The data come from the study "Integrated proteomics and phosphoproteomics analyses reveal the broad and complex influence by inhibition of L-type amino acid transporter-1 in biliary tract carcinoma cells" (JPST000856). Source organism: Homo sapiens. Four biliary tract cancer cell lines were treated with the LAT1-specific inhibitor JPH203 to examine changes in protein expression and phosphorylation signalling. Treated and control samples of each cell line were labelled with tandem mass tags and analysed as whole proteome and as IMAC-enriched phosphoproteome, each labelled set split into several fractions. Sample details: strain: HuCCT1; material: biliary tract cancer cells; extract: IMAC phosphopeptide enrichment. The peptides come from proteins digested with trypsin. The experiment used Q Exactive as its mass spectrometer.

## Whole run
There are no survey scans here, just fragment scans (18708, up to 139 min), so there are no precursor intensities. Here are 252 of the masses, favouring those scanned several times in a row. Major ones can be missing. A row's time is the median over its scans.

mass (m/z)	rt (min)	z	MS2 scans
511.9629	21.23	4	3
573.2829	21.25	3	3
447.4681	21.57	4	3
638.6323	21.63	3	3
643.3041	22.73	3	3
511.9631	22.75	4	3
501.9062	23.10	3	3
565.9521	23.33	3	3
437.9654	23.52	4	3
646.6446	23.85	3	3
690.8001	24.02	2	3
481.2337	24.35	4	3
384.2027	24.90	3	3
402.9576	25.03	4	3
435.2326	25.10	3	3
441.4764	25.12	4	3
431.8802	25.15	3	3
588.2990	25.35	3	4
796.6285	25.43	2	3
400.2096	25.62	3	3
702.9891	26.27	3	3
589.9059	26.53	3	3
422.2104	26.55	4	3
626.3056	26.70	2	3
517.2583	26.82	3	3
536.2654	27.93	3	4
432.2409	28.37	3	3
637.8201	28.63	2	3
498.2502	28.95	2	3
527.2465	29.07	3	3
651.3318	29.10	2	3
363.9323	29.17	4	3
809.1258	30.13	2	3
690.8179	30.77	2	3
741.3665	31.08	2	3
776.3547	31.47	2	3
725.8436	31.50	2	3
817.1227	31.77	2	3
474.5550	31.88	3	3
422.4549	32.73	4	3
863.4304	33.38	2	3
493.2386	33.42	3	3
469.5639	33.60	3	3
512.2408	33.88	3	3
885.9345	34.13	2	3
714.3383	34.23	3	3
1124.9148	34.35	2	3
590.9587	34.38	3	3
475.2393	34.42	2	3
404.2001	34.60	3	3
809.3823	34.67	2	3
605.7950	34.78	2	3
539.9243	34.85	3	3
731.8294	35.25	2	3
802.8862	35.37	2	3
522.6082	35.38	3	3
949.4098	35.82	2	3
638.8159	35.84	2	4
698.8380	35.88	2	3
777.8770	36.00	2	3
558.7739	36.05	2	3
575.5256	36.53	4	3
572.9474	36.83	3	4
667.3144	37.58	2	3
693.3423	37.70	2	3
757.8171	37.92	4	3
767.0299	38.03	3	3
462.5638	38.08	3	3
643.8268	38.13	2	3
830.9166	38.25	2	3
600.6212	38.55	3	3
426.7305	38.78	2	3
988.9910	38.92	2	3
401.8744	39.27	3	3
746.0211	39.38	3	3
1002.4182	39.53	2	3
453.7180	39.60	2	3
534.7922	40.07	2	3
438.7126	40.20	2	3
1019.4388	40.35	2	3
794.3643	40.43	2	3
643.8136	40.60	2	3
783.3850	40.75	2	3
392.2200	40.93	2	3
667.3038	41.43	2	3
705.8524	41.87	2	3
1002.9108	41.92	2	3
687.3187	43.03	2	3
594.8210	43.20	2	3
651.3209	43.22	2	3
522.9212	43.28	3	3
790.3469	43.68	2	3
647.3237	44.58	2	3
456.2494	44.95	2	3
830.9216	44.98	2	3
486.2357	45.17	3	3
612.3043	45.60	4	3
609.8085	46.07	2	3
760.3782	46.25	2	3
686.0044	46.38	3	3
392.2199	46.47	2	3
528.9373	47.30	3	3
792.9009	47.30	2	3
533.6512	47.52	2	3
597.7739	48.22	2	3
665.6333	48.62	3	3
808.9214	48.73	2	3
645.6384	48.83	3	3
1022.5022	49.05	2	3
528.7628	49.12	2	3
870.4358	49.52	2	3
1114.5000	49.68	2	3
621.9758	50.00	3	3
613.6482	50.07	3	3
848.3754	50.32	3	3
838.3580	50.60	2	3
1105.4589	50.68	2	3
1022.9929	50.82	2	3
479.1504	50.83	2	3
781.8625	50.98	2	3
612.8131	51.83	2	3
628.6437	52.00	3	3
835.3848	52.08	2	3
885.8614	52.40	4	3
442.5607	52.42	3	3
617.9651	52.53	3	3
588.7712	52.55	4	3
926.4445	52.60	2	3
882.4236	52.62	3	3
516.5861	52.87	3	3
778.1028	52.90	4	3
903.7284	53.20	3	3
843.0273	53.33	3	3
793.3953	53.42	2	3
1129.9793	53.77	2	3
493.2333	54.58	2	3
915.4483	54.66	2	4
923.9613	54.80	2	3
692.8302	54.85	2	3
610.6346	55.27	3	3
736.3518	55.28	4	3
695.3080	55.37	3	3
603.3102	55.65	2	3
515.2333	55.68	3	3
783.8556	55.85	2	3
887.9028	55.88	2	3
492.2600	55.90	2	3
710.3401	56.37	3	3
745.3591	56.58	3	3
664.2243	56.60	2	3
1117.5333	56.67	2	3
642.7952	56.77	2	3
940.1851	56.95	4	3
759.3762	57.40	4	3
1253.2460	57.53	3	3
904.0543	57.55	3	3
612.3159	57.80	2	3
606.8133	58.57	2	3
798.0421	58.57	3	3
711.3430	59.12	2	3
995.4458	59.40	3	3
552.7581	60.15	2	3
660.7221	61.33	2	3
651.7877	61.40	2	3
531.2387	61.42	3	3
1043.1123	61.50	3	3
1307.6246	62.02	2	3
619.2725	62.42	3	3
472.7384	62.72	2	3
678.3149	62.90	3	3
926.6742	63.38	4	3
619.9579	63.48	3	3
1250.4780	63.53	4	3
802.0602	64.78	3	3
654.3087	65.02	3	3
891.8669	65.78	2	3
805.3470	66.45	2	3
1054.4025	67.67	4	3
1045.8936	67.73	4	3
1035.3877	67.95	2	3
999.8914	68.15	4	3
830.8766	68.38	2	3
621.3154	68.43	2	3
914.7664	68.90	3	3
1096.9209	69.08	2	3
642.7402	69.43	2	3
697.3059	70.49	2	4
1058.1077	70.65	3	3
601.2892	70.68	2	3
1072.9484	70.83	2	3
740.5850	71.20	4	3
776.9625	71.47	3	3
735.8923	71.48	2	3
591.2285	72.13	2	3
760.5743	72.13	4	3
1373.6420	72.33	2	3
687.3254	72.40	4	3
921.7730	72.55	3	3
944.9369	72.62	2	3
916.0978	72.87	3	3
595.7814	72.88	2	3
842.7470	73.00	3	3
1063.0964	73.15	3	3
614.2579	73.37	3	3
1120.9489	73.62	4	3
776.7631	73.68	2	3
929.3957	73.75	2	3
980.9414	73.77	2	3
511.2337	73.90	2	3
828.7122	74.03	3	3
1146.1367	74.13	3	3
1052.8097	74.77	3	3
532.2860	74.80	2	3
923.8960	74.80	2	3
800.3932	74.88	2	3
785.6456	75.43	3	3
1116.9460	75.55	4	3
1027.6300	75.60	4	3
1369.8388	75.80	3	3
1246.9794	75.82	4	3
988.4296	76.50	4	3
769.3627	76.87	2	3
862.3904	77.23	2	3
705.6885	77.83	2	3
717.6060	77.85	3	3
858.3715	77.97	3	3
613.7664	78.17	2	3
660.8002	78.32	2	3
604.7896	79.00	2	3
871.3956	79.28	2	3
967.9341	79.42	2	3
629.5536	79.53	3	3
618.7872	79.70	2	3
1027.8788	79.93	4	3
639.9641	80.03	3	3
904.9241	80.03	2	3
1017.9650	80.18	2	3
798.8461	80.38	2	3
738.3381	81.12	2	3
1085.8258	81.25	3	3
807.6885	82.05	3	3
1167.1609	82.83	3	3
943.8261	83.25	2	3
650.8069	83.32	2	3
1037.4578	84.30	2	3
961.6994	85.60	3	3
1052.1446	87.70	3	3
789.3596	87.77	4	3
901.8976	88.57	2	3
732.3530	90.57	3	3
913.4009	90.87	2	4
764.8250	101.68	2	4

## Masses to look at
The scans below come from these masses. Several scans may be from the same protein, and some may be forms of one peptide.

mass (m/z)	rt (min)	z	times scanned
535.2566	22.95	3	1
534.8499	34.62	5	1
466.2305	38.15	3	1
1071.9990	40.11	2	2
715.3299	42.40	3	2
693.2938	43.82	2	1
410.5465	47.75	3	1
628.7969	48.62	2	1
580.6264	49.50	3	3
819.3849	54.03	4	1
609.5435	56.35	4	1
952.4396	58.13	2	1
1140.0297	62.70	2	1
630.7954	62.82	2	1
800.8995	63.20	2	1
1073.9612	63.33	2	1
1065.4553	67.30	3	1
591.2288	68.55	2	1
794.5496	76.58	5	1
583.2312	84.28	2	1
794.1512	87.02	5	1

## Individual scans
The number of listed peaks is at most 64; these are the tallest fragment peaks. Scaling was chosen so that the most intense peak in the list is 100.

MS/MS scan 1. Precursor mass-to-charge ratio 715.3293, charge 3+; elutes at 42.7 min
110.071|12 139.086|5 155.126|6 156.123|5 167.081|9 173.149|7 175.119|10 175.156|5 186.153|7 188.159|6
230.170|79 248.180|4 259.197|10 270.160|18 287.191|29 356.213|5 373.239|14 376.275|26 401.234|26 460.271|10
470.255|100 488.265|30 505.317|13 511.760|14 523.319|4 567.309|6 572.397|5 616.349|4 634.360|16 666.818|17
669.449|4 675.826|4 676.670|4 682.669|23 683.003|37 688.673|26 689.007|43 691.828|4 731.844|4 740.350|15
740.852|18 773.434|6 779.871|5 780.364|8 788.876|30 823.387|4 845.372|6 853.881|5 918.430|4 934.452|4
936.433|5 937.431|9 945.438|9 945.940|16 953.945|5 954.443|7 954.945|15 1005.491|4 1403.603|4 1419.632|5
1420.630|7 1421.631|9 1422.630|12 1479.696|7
Assignment: [TMT6plex]-GNS[Phospho]PPSSGEAC[Carbamidomethyl]REEK[TMT6plex] selected as M+1, probability 30%; alternatively [TMT6plex]-GNSPPS[Phospho]SGEAC[Carbamidomethyl]REEK[TMT6plex] selected as M+1, probability 30%; alternatively [TMT6plex]-GNSPPSS[Phospho]GEAC[Carbamidomethyl]REEK[TMT6plex] selected as M+1, probability 25%
The site of the modification is ambiguous.
From: N-alpha-acetyltransferase 10 (NAA10, P41227), if the peptide is right
Fragments explained for the first candidate: 230.170 = cleaved tag | 259.197 = a1 | 287.191 = b1 | 373.239 = a2 | 376.275 = y1 | 401.234 = b2 | 470.255 = b3-H3PO4 | 505.317 = y2 | 567.309 = b4-H3PO4 | 616.349 = y3-H2O | 634.360 = y3 | 773.434 = y4-NH3 | 779.871 = y12-NH3 2+

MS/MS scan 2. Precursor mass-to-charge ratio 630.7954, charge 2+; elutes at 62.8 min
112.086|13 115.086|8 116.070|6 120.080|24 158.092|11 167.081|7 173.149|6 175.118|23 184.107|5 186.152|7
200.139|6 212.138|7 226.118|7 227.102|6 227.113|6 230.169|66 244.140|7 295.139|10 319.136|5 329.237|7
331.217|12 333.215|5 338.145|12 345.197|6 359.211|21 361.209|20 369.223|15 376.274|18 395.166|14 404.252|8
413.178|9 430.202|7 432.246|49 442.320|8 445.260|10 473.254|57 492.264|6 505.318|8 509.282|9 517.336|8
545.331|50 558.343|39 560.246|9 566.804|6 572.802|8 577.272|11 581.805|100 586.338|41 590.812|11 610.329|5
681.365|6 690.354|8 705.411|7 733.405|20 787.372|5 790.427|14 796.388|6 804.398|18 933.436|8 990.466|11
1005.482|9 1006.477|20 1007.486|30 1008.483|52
Assignment: [TMT6plex]-ENIFGES[Phospho]R, probability 99%
From: Protein kinase C delta type (PRKCD, Q05655)
Peaks accounted for: 112.086 = immonium R-NH3 | 120.080 = immonium F | 158.092 = y1-NH3 | 175.118 = y1 | 230.169 = cleaved tag | 244.140 = y2-H3PO4 | 331.217 = a1 | 359.211 = b1 | 430.202 = y4-H3PO4 | 445.260 = a2 | 473.254 = b2 | 558.343 = a3 | 577.272 = y5-H3PO4 | 581.805 = parent-H3PO4 2+ | 586.338 = b3 | 690.354 = y6-H3PO4 | 705.411 = a4 | 733.405 = b4 | 790.427 = b5 | 804.398 = y7-H3PO4

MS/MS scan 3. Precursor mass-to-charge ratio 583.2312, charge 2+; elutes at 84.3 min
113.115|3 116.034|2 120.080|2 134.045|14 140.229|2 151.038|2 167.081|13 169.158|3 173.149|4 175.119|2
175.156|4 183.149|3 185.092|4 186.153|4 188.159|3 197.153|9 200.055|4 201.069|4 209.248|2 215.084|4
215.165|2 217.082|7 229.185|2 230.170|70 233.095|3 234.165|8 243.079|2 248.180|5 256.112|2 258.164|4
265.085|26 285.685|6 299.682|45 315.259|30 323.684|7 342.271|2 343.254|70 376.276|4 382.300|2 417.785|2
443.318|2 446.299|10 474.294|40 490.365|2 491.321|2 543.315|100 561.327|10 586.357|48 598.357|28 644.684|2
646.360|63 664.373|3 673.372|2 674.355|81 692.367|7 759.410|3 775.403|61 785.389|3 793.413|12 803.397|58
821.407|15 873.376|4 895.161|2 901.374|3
Assignment: [TMT6plex]-LMS[Phospho]MEMD, probability 99%
From: Prostaglandin F2 receptor negative regulator (PTGFRN, Q9P2B2)
Peaks accounted for: 116.034 = y1-H2O | 134.045 = y1 | 230.170 = cleaved tag | 265.085 = y2 | 315.259 = a1 | 343.254 = b1 | 446.299 = a2 | 474.294 = b2 | 543.315 = b3-H3PO4 | 674.355 = b4-H3PO4 | 803.397 = b5-H3PO4 | 873.376 = a5 | 901.374 = b5

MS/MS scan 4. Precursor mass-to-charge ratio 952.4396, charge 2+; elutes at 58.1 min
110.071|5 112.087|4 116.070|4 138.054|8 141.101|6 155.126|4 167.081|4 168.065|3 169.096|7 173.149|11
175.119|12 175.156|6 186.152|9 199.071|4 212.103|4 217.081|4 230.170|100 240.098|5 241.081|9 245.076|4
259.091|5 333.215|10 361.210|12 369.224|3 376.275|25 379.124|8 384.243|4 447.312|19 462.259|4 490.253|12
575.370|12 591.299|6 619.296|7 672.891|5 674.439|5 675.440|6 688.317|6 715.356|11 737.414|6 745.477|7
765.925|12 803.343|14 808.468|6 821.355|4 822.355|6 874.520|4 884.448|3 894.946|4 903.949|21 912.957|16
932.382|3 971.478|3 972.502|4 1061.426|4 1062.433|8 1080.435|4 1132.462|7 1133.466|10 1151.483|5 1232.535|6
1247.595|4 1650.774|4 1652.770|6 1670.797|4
Assignment: [TMT6plex]-MEES[Phospho]DEEAVQAK[TMT6plex], probability 99%
From: Lysine-specific demethylase 2A (KDM2A, Q9Y2K7)
Peaks accounted for: 230.170 = cleaved tag | 333.215 = a1 | 361.210 = b1 | 376.275 = y1 | 447.312 = y2 | 462.259 = a2 | 490.253 = b2 | 575.370 = y3 | 591.299 = a3 | 619.296 = b3 | 674.439 = y4 | 688.317 = b4-H3PO4 | 745.477 = y5 | 803.343 = b5-H3PO4 | 874.520 = y6 | 932.382 = b6-H3PO4 | 1061.426 = b7-H3PO4 | 1132.462 = b8-H3PO4

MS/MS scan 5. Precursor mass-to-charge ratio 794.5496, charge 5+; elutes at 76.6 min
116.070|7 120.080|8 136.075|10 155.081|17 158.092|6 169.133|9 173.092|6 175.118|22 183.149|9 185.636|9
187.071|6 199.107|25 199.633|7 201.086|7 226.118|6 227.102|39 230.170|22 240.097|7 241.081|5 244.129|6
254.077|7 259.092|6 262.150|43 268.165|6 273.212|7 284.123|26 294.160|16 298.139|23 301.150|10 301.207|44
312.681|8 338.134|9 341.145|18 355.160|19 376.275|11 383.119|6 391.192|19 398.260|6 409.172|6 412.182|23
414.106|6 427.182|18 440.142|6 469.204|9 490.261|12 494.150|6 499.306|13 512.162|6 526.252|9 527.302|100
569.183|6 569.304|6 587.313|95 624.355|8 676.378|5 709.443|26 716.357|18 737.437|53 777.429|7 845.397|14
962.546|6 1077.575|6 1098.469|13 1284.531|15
Assignment: [TMT6plex]-APEPLGPADQSELGPEQLEAEVGES[Phospho]S[Phospho]DEEPVESR selected as M+2, probability 45%; alternatively [TMT6plex]-APEPLGPADQS[Phospho]ELGPEQLEAEVGESS[Phospho]DEEPVESR selected as M+2, probability 25%; alternatively [TMT6plex]-APEPLGPADQS[Phospho]ELGPEQLEAEVGES[Phospho]SDEEPVESR selected as M+2, probability 20%
The site of the modification is ambiguous.
From: Caveolae-associated protein 3 (CAVIN3, Q969G5)
Fragments explained for the first candidate: 155.081 = internal GP | 158.092 = y1-NH3 | 173.092 = internal EA-CO | 175.118 = y1 | 187.071 = internal AD | 199.107 = internal PE-CO | 201.086 = internal EA | 226.118 = internal GPA | 227.102 = internal PE | 230.170 = cleaved tag | 241.081 = internal EE-H2O | 259.092 = internal EE | 262.150 = y2 | 268.165 = internal PLG | 273.212 = a1 | 284.123 = internal PAD | 294.160 = y5 2+ | 301.207 = b1 | 341.145 = internal GPAD | 355.160 = internal PEQ | 391.192 = y3 | 398.260 = b2 | 412.182 = internal PADQ | 490.261 = y4 | 499.306 = a3 | 527.302 = b3 | 569.304 = y5-H2O | 587.313 = y5 | 624.355 = b4 | 709.443 = a5 | 716.357 = y6 | 737.437 = b5 | 845.397 = y7 | 962.546 = b8 | 1077.575 = b9

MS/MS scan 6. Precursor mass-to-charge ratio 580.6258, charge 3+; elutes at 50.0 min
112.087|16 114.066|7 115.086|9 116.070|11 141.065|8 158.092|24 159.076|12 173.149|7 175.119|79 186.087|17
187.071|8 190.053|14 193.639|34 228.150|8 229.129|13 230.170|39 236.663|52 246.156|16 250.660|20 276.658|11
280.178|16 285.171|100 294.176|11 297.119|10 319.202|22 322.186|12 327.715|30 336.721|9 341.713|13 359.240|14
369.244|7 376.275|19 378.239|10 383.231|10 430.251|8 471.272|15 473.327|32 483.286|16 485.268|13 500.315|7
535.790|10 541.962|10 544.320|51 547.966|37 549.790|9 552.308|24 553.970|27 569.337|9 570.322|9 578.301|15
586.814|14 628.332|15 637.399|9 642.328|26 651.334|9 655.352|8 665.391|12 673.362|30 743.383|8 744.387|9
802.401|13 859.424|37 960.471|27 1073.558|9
Assignment: [TMT6plex]-RNS[Phospho]LTGEEGQLAR, probability 99%
From: Sphingosine-1-phosphate phosphatase 1 (SGPP1, Q9BX95)
Peaks accounted for: 112.087 = immonium R-NH3 | 141.065 = internal TG-H2O | 158.092 = y1-NH3 | 159.076 = internal TG | 175.119 = y1 | 186.087 = internal GQ | 187.071 = internal GE | 193.639 = b1 2+ | 229.129 = y2-NH3 | 230.170 = cleaved tag | 246.156 = y2 | 250.660 = b2 2+ | 285.171 = b3-H3PO4 2+ | 341.713 = b4-H3PO4 2+ | 359.240 = y3 | 483.286 = b2-NH3 | 485.268 = b7-H3PO4 2+ | 500.315 = b2 | 544.320 = y5 | 547.966 = parent-H3PO4 3+ | 549.790 = b8-H3PO4 2+ | 569.337 = b3-H3PO4 | 578.301 = b9-H3PO4 2+ | 642.328 = b10-H3PO4 2+ | 655.352 = y6-H2O | 673.362 = y6 | 802.401 = y7 | 859.424 = y8 | 960.471 = y9 | 1073.558 = y10

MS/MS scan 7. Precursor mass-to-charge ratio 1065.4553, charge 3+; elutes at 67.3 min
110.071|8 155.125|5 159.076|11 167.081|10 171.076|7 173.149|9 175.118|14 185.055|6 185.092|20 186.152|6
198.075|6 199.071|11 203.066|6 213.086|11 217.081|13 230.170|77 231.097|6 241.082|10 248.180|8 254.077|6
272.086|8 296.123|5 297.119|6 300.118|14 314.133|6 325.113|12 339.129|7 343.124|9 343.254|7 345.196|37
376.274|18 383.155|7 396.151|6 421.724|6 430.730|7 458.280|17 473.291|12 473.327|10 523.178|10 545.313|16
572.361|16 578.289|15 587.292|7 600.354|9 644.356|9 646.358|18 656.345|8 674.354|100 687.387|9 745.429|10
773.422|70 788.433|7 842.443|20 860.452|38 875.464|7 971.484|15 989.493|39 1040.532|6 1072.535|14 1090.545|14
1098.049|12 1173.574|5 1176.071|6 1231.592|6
Assignment: [TMT6plex]-DLSEVSETTESTDVK[TMT6plex]DSS[Phospho]EASDS[Phospho]AS, probability 15%; alternatively [TMT6plex]-DLSEVSETTESTDVK[TMT6plex]DSS[Phospho]EAS[Phospho]DSAS, probability 15%; alternatively [TMT6plex]-DLSEVSETTESTDVK[TMT6plex]DS[Phospho]SEASDS[Phospho]AS, probability 15%; alternatively [TMT6plex]-DLSEVSETTESTDVK[TMT6plex]DS[Phospho]SEAS[Phospho]DSAS, probability 15%
The site of the modification is ambiguous.
From: N-alpha-acetyltransferase 10 (NAA10, P41227), if the peptide is right
Fragments explained for the first candidate: 159.076 = y2-H2O | 185.055 = internal DS-H2O | 199.071 = internal SE-H2O | 203.066 = internal DS | 213.086 = internal ET-H2O | 217.081 = internal SE | 230.170 = cleaved tag | 231.097 = internal ET | 345.196 = b1 | 458.280 = b2 | 473.291 = internal K[TMT6plex]D | 545.313 = b3 | 572.361 = internal DVK[TMT6plex] | 646.358 = a4 | 656.345 = b4-H2O | 674.354 = b4 | 687.387 = internal DVK[TMT6plex]D | 745.429 = a5 | 773.422 = b5 | 842.443 = b6-H2O | 860.452 = b6 | 971.484 = b7-H2O | 989.493 = b7 | 1040.532 = b15 2+ | 1072.535 = b8-H2O | 1090.545 = b8 | 1098.049 = b16 2+ | 1173.574 = b9-H2O | 1176.071 = b18-H3PO4 2+

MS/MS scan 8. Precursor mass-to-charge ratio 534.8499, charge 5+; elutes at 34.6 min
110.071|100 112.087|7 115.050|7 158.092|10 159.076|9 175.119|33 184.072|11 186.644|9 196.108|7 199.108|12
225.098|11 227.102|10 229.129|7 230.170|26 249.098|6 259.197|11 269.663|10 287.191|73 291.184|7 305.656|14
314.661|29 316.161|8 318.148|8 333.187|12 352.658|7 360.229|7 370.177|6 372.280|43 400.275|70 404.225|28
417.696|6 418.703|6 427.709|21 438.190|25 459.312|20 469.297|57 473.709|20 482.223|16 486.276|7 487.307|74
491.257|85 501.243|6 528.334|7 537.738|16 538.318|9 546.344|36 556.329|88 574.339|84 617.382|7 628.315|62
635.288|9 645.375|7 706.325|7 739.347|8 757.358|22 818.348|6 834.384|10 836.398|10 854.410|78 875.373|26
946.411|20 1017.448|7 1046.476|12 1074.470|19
Assignment: [TMT6plex]-GLSSAGGGS[Phospho]PHREDAQPEHSASAR, probability 99%
From: Isoform 8 of Transcription factor IIIB 90 kDa subunit (BRF1, Q92994-8) (or a close relative)
Peaks accounted for: 110.071 = immonium H | 112.087 = immonium R-NH3 | 115.050 = internal GG | 158.092 = y1-NH3 | 159.076 = internal SA | 175.119 = y1 | 199.108 = internal PE-CO | 225.098 = internal HS | 227.102 = internal PE | 229.129 = y2-NH3 | 230.170 = cleaved tag | 259.197 = a1 | 287.191 = b1 | 305.656 = y6-H2O 2+ | 314.661 = y6 2+ | 316.161 = y3-NH3 | 333.187 = y3 | 370.177 = y7-H2O 2+ | 372.280 = a2 | 400.275 = b2 | 404.225 = y4 | 418.703 = y8-H2O 2+ | 427.709 = y8 2+ | 459.312 = a3 | 469.297 = b3-H2O | 487.307 = b3 | 491.257 = y5 | 546.344 = a4 | 556.329 = b4-H2O | 574.339 = b4 | 617.382 = a5 | 628.315 = y6 | 635.288 = internal PHRED | 645.375 = b5 | 706.325 = internal PHREDA | 739.347 = y7-H2O | 757.358 = y7 | 836.398 = y8-H2O | 854.410 = y8

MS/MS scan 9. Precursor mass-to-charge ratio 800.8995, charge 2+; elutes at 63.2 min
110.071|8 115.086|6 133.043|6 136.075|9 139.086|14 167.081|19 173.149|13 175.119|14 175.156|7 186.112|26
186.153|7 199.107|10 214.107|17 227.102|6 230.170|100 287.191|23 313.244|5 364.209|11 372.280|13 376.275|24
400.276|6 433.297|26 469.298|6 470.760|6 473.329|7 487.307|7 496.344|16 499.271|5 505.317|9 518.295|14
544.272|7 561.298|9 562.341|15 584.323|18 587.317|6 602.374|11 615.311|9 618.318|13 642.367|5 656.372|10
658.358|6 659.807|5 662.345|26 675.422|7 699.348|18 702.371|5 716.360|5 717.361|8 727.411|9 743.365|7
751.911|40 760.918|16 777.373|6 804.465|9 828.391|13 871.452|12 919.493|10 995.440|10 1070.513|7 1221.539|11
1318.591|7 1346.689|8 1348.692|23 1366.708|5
Assignment: [TMT6plex]-GIS[Phospho]DDEIEGK[TMT6plex], probability 99%
From: Lysine-specific demethylase 2A (KDM2A, Q9Y2K7)
Peaks accounted for: 230.170 = cleaved tag | 287.191 = b1 | 372.280 = a2 | 376.275 = y1 | 400.276 = b2 | 433.297 = y2 | 469.298 = b3-H3PO4 | 562.341 = y3 | 584.323 = b4-H3PO4 | 675.422 = y4 | 699.348 = b5-H3PO4 | 751.911 = parent-H3PO4 2+ | 804.465 = y5 | 828.391 = b6-H3PO4 | 919.493 = y6 | 1070.513 = b8-H3PO4

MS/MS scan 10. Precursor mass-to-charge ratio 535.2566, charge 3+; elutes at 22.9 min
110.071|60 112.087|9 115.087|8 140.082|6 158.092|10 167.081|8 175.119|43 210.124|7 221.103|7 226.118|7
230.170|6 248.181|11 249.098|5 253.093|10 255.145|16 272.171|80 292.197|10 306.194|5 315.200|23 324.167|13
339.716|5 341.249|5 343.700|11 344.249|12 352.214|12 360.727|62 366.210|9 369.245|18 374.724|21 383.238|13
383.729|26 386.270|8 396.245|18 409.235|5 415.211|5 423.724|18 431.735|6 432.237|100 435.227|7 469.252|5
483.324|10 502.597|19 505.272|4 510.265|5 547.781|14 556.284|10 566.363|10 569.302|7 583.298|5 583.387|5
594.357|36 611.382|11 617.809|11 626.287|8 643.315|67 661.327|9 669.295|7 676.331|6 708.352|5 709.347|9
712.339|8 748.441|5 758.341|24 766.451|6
Assignment: unassigned

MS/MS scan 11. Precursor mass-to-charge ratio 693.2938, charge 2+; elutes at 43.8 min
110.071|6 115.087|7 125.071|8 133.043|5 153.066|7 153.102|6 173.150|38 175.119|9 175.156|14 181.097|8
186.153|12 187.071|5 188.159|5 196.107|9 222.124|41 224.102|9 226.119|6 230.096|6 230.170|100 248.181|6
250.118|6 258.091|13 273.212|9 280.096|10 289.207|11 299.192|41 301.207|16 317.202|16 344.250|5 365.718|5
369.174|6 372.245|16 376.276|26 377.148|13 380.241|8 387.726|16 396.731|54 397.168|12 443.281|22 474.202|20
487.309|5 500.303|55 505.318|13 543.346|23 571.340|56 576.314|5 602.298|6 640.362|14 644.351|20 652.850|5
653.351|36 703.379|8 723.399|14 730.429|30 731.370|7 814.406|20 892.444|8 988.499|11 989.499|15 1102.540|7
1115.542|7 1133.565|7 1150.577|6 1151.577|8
Assignment: [TMT6plex]-AAAGAC[Carbamidomethyl]T[Phospho]PPC[Carbamidomethyl]T, probability 99%
From: Isoform 2 of 28S rRNA (cytosine-C(5))-methyltransferase (NSUN5, Q96P11-2)
Peaks accounted for: 133.043 = immonium C(cam) | 230.170 = cleaved tag | 273.212 = a1 | 280.096 = y2 | 301.207 = b1 | 344.250 = a2 | 372.245 = b2 | 377.148 = y3 | 443.281 = b3 | 474.202 = y4 | 500.303 = b4 | 543.346 = a5 | 571.340 = b5 | 703.379 = a6 | 731.370 = b6 | 814.406 = b7-H3PO4

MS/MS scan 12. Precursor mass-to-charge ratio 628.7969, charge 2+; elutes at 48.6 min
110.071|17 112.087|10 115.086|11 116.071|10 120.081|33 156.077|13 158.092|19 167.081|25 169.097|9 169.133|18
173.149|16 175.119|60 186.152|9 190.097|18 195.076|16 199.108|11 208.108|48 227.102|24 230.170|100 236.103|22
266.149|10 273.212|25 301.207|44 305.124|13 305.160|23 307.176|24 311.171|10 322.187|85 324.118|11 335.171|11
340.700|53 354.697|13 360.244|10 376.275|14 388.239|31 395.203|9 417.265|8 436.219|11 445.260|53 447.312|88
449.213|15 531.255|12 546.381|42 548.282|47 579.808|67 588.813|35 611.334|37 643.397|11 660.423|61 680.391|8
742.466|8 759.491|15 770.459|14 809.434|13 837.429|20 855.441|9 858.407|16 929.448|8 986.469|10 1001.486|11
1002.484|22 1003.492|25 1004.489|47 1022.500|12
Assignment: [TMT6plex]-ASGPS[Phospho]PEFR, probability 99%
From: Zinc finger protein 275 (ZNF275, Q9NSD4)
Peaks accounted for: 112.087 = immonium R-NH3 | 120.081 = immonium F | 158.092 = y1-NH3 | 175.119 = y1 | 230.170 = cleaved tag | 273.212 = a1 | 301.207 = b1 | 305.160 = y2-NH3 | 322.187 = y2 | 360.244 = a2 | 388.239 = b2 | 417.265 = a3 | 445.260 = b3 | 531.255 = y4-NH3 | 548.282 = y4 | 579.808 = parent-H3PO4 2+ | 611.334 = b5-H3PO4 | 837.429 = b7-H3PO4 | 858.407 = y8-H3PO4

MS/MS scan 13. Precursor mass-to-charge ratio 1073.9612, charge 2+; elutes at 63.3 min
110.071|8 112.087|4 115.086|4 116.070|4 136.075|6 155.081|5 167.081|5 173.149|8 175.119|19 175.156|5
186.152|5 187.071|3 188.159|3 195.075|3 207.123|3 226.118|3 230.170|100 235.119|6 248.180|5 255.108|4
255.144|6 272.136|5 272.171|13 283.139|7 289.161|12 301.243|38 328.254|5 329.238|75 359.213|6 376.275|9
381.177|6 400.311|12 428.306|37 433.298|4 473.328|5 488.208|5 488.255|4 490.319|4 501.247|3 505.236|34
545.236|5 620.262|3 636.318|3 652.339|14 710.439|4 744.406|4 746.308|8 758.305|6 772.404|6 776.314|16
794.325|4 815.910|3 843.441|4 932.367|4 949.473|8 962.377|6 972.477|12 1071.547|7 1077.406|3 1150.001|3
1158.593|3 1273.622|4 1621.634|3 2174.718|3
Assignment: [TMT6plex]-VVPGQFDDADS[Phospho]SDSENR, probability 50%; alternatively [TMT6plex]-VVPGQFDDADSS[Phospho]DSENR, probability 45%
The site of the modification is ambiguous.
From: Serine/threonine-protein kinase RIO1 (RIOK1, Q9BRS2)
Fragments explained for the first candidate: 112.087 = immonium R-NH3 | 155.081 = internal PG | 175.119 = y1 | 187.071 = internal DA | 230.170 = cleaved tag | 272.136 = y2-NH3 | 283.139 = internal PGQ | 289.161 = y2 | 301.243 = a1 | 329.238 = b1 | 400.311 = a2 | 428.306 = b2 | 488.208 = y4-NH3 | 505.236 = y4 | 545.236 = internal PGQFD | 620.262 = y5 | 710.439 = b5 | 776.314 = y7-H3PO4 | 962.377 = y9-H3PO4 | 1077.406 = y10-H3PO4 | 1158.593 = b9 | 1273.622 = b10 | 1621.634 = y15-H3PO4

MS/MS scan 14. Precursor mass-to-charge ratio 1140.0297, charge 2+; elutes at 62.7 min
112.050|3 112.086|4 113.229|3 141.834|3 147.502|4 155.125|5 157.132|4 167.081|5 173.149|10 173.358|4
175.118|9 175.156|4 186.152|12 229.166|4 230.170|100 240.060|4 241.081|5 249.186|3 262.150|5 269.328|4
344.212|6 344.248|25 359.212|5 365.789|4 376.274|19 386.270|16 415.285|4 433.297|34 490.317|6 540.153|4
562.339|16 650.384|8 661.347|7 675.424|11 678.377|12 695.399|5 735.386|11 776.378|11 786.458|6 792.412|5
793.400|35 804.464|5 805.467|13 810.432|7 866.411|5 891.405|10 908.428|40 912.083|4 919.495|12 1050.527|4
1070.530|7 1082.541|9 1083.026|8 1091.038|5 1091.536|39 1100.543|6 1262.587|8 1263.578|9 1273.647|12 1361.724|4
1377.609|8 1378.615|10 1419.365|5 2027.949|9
Compared with scan 9, the neutral mass is about 678.26 Da heavier. The peaks in common include scan 9's y1, y2, y3, y4, y5 and y6.
Assignment: [TMT6plex]-RYEDDGIS[Phospho]DDEIEGK[TMT6plex], probability 99%
From: Lysine-specific demethylase 2A (KDM2A, Q9Y2K7)
Peaks accounted for: 112.086 = immonium R-NH3 | 230.170 = cleaved tag | 376.274 = y1 | 386.270 = b1 | 415.285 = y2-H2O | 433.297 = y2 | 562.339 = y3 | 650.384 = a3 | 661.347 = b3-NH3 | 675.424 = y4 | 678.377 = b3 | 776.378 = b4-NH3 | 786.458 = y5-H2O | 793.400 = b4 | 804.464 = y5 | 891.405 = b5-NH3 | 908.428 = b5 | 919.495 = y6 | 1091.038 = parent-H3PO4 2+ | 1262.587 = b9-H3PO4 | 1273.647 = y10-H3PO4 | 1377.609 = b10-H3PO4 | 1378.615 = b10-H3PO4 isotope

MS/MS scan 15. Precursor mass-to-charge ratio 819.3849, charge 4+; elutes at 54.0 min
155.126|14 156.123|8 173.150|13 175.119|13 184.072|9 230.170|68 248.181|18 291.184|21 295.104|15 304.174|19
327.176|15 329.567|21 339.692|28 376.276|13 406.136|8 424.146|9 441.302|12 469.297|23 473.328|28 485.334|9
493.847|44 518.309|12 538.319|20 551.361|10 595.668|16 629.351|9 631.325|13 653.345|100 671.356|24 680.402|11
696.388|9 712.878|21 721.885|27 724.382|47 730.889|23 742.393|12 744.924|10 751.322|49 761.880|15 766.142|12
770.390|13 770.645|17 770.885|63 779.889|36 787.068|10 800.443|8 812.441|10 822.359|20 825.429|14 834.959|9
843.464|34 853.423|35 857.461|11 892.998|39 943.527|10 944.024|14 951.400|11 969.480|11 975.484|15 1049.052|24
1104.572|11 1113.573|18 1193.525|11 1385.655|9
Assignment: not identified

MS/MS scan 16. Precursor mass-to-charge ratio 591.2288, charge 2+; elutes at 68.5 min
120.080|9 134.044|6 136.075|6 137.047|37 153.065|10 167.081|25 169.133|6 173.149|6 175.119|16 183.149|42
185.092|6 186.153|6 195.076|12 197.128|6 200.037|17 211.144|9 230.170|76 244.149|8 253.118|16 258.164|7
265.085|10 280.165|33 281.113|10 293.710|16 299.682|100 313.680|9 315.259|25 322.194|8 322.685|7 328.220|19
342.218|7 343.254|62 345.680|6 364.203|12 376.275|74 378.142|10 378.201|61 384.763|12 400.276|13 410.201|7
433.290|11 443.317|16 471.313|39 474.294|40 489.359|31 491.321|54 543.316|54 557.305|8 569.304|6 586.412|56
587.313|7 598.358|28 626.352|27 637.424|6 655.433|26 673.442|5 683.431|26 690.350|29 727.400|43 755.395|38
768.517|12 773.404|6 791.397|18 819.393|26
Against scan 3, the neutral mass is about 16.00 Da heavier. Shared peaks include scan 3's b1, b2, y1 and y2.
Assignment: [TMT6plex]-LMS[Phospho]M[Oxidation]EMD, probability 99%
From: Prostaglandin F2 receptor negative regulator (PTGFRN, Q9P2B2)
Peaks accounted for: 134.044 = y1 | 230.170 = cleaved tag | 265.085 = y2 | 315.259 = a1 | 343.254 = b1 | 474.294 = b2 | 543.316 = b3-H3PO4 | 690.350 = b4-H3PO4 | 819.393 = b5-H3PO4

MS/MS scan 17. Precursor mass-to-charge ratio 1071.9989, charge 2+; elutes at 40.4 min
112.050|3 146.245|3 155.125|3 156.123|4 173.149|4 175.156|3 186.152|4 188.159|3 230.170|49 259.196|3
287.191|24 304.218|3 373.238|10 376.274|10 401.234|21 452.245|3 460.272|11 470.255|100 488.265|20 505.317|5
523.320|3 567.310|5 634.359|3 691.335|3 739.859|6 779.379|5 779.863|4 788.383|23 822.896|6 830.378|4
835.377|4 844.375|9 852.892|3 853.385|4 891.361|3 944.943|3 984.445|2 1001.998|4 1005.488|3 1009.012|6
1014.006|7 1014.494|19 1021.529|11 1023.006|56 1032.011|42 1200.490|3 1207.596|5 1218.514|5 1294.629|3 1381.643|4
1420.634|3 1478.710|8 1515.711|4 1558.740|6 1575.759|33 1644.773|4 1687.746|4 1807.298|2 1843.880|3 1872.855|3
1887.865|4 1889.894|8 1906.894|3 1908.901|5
Assignment: [TMT6plex]-GNS[Phospho]PPSSGEAC[Carbamidomethyl]REEK[TMT6plex], probability 99%
From: N-alpha-acetyltransferase 10 (NAA10, P41227)
Peaks accounted for: 230.170 = cleaved tag | 259.196 = a1 | 287.191 = b1 | 373.238 = a2 | 376.274 = y1 | 401.234 = b2 | 470.255 = b3-H3PO4 | 505.317 = y2 | 567.310 = b4-H3PO4 | 634.359 = y3 | 691.335 = y10 2+ | 739.859 = y11 2+ | 779.379 = y12-H2O 2+ | 779.863 = y12-NH3 2+ | 788.383 = y12 2+ | 822.896 = y13-H3PO4 2+ | 835.377 = b14-H3PO4 2+ | 1021.529 = y6 | 1023.006 = parent-H3PO4 2+ | 1207.596 = y8 | 1294.629 = y9 | 1381.643 = y10 | 1478.710 = y11 | 1558.740 = y12-NH3 | 1575.759 = y12 | 1644.773 = y13-H3PO4

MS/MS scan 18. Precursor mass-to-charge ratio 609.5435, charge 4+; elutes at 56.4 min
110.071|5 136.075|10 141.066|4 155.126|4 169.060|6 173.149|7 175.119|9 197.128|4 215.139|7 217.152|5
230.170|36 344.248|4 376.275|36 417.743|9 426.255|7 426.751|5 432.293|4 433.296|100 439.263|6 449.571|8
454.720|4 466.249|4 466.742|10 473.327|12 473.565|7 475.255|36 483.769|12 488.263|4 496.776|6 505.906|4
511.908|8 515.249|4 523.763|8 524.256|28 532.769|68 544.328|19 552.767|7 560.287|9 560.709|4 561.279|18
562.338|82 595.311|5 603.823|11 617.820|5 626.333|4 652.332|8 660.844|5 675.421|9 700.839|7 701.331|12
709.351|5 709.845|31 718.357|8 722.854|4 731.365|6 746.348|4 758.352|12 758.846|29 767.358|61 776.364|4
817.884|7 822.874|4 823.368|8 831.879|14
Against scan 14, the neutral mass is about 156.10 Da heavier. Shared peaks include that scan's y1, y2, y3 and y4.
Assignment: [TMT6plex]-RRYEDDGIS[Phospho]DDEIEGK[TMT6plex], probability 99%
From: Lysine-specific demethylase 2A (KDM2A, Q9Y2K7)
Peaks accounted for: 136.075 = immonium Y | 217.152 = y2 2+ | 230.170 = cleaved tag | 376.275 = y1 | 417.743 = b4 2+ | 433.296 = y2 | 466.249 = b5-H2O 2+ | 466.742 = b5-NH3 2+ | 475.255 = b5 2+ | 523.763 = b6-H2O 2+ | 524.256 = b6-NH3 2+ | 532.769 = b6 2+ | 544.328 = y3-H2O | 552.767 = b7-NH3 2+ | 561.279 = b7 2+ | 562.338 = y3 | 617.820 = b8 2+ | 652.332 = b9-H3PO4 2+ | 675.421 = y4 | 709.845 = b10-H3PO4 2+ | 767.358 = b11-H3PO4 2+ | 831.879 = b12-H3PO4 2+

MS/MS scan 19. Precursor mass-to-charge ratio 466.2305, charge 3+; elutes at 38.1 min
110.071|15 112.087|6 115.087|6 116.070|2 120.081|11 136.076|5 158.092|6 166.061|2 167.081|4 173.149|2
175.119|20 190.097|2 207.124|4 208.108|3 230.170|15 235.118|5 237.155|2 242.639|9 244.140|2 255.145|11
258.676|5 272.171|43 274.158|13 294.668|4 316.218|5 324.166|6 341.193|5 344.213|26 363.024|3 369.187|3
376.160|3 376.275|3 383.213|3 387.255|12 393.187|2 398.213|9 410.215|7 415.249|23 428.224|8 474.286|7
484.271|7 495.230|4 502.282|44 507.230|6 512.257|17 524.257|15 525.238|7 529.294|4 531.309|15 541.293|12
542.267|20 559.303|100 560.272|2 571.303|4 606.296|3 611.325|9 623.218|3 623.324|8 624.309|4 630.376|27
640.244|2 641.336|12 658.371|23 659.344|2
Assignment: [TMT6plex]-NASGVVNSS[Phospho]PR, probability 98%
From: Macoilin (MACO1, Q8N5G2)
Peaks accounted for: 112.087 = immonium R-NH3 | 158.092 = y1-NH3 | 175.119 = y1 | 230.170 = cleaved tag | 255.145 = y2-NH3 | 272.171 = y2 | 316.218 = a1 | 341.193 = y3-H3PO4 | 344.213 = b1 | 387.255 = a2 | 415.249 = b2 | 428.224 = y4-H3PO4 | 474.286 = a3 | 484.271 = b3-H2O | 502.282 = b3 | 531.309 = a4 | 541.293 = b4-H2O | 559.303 = b4 | 623.218 = y5-NH3 | 630.376 = a5 | 640.244 = y5 | 658.371 = b5

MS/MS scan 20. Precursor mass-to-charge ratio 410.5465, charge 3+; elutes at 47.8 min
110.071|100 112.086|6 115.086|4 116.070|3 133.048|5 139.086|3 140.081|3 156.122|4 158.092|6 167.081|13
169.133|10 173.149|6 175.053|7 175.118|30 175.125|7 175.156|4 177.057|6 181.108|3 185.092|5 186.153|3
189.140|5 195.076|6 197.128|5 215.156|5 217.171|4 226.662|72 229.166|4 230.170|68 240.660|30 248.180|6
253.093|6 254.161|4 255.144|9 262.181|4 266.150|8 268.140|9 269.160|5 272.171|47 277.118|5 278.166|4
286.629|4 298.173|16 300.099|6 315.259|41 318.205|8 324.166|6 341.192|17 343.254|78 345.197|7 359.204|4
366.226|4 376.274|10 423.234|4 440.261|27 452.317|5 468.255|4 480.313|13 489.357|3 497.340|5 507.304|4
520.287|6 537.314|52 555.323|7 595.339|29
Assignment: [TMT6plex]-IHDPVS[Phospho]PR, probability 99%
From: Lysine-specific demethylase 2A (KDM2A, Q9Y2K7)
Peaks accounted for: 110.071 = immonium H | 112.086 = immonium R-NH3 | 158.092 = y1-NH3 | 169.133 = internal PV-CO | 175.118 = y1 | 197.128 = internal PV | 230.170 = cleaved tag | 240.660 = b2 2+ | 253.093 = internal HD | 254.161 = y2-H2O | 255.144 = y2-NH3 | 269.160 = y5-H3PO4 2+ | 272.171 = y2 | 298.173 = b3 2+ | 315.259 = a1 | 341.192 = y3-H3PO4 | 343.254 = b1 | 440.261 = y4-H3PO4 | 452.317 = a2 | 480.313 = b2 | 537.314 = y5-H3PO4 | 595.339 = b3

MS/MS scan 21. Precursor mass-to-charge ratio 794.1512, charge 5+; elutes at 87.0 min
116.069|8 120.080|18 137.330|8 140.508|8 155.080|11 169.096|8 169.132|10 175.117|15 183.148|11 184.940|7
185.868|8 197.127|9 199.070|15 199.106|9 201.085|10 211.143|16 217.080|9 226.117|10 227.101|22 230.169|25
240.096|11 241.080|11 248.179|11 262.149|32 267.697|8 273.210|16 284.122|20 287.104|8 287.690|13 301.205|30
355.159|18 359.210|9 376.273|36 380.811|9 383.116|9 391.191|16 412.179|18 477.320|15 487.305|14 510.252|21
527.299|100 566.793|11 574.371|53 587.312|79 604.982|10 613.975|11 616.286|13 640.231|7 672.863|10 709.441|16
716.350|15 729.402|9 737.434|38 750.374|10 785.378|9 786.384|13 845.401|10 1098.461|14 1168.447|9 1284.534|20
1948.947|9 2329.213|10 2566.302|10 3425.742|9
Assignment: [TMT6plex]-APEPLGPADQSELGPEQLEAEVGES[Phospho]S[Phospho]DEEPVESR, probability 50%; alternatively [TMT6plex]-APEPLGPADQS[Phospho]ELGPEQLEAEVGESS[Phospho]DEEPVESR, probability 20%; alternatively [TMT6plex]-APEPLGPADQS[Phospho]ELGPEQLEAEVGES[Phospho]SDEEPVESR, probability 20%
The site of the modification is ambiguous.
From: Caveolae-associated protein 3 (CAVIN3, Q969G5)
Fragments explained for the first candidate: 175.117 = y1 | 226.117 = internal GPA | 230.169 = cleaved tag | 262.149 = y2 | 273.210 = a1 | 284.122 = internal PAD | 301.205 = b1 | 355.159 = internal PEQ | 391.191 = y3 | 412.179 = internal PADQ | 527.299 = b3 | 587.312 = y5 | 709.441 = a5 | 716.350 = y6 | 737.434 = b5 | 845.401 = y7

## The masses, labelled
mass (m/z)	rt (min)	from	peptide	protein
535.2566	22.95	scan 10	not assigned	-
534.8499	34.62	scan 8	[TMT6plex]-GLSSAGGGS[Phospho]PHREDAQPEHSASAR	BRF1 (or a close relative)
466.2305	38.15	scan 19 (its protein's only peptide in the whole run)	[TMT6plex]-NASGVVNSS[Phospho]PR	MACO1 (rests on one peptide)
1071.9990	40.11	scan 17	[TMT6plex]-GNS[Phospho]PPSSGEAC[Carbamidomethyl]REEK[TMT6plex]	NAA10
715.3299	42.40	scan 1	[TMT6plex]-GNS[Phospho]PPSSGEAC[Carbamidomethyl]REEK[TMT6plex] selected as M+1 (only a guess)	NAA10, if the peptide is right
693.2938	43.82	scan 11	[TMT6plex]-AAAGAC[Carbamidomethyl]T[Phospho]PPC[Carbamidomethyl]T	NSUN5
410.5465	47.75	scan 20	[TMT6plex]-IHDPVS[Phospho]PR	KDM2A
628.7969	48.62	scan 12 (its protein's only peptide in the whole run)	[TMT6plex]-ASGPS[Phospho]PEFR	ZNF275 (rests on one peptide)
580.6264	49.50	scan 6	[TMT6plex]-RNS[Phospho]LTGEEGQLAR	SGPP1
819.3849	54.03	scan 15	not assigned	-
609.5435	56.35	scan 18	[TMT6plex]-RRYEDDGIS[Phospho]DDEIEGK[TMT6plex]	KDM2A
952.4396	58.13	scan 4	[TMT6plex]-MEES[Phospho]DEEAVQAK[TMT6plex]	KDM2A
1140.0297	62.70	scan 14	[TMT6plex]-RYEDDGIS[Phospho]DDEIEGK[TMT6plex]	KDM2A
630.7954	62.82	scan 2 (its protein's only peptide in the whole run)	[TMT6plex]-ENIFGES[Phospho]R	PRKCD (rests on one peptide)
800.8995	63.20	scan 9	[TMT6plex]-GIS[Phospho]DDEIEGK[TMT6plex]	KDM2A
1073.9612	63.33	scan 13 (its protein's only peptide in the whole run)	[TMT6plex]-VVPGQFDDADS[Phospho]SDSENR (site uncertain)	RIOK1 (rests on one peptide)
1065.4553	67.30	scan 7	[TMT6plex]-DLSEVSETTESTDVK[TMT6plex]DSS[Phospho]EASDS[Phospho]AS (only a guess)	NAA10, if the peptide is right
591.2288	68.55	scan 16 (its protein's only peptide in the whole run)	[TMT6plex]-LMS[Phospho]M[Oxidation]EMD	PTGFRN (rests on one peptide)
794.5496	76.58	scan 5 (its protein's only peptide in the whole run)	[TMT6plex]-APEPLGPADQSELGPEQLEAEVGES[Phospho]S[Phospho]DEEPVESR selected as M+2 (site uncertain)	CAVIN3 (rests on one peptide)
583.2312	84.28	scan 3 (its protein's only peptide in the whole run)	[TMT6plex]-LMS[Phospho]MEMD	PTGFRN (rests on one peptide)
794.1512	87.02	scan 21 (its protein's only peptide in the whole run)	[TMT6plex]-APEPLGPADQSELGPEQLEAEVGES[Phospho]S[Phospho]DEEPVESR (site uncertain)	CAVIN3 (rests on one peptide)

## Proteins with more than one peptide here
- Scans 4, 9, 14, 18 and 20: 5 peptides of Lysine-specific demethylase 2A (KDM2A, Q9Y2K7). These scans cover residues 20-35, 689-700 and 726-733 of its 1162 residues.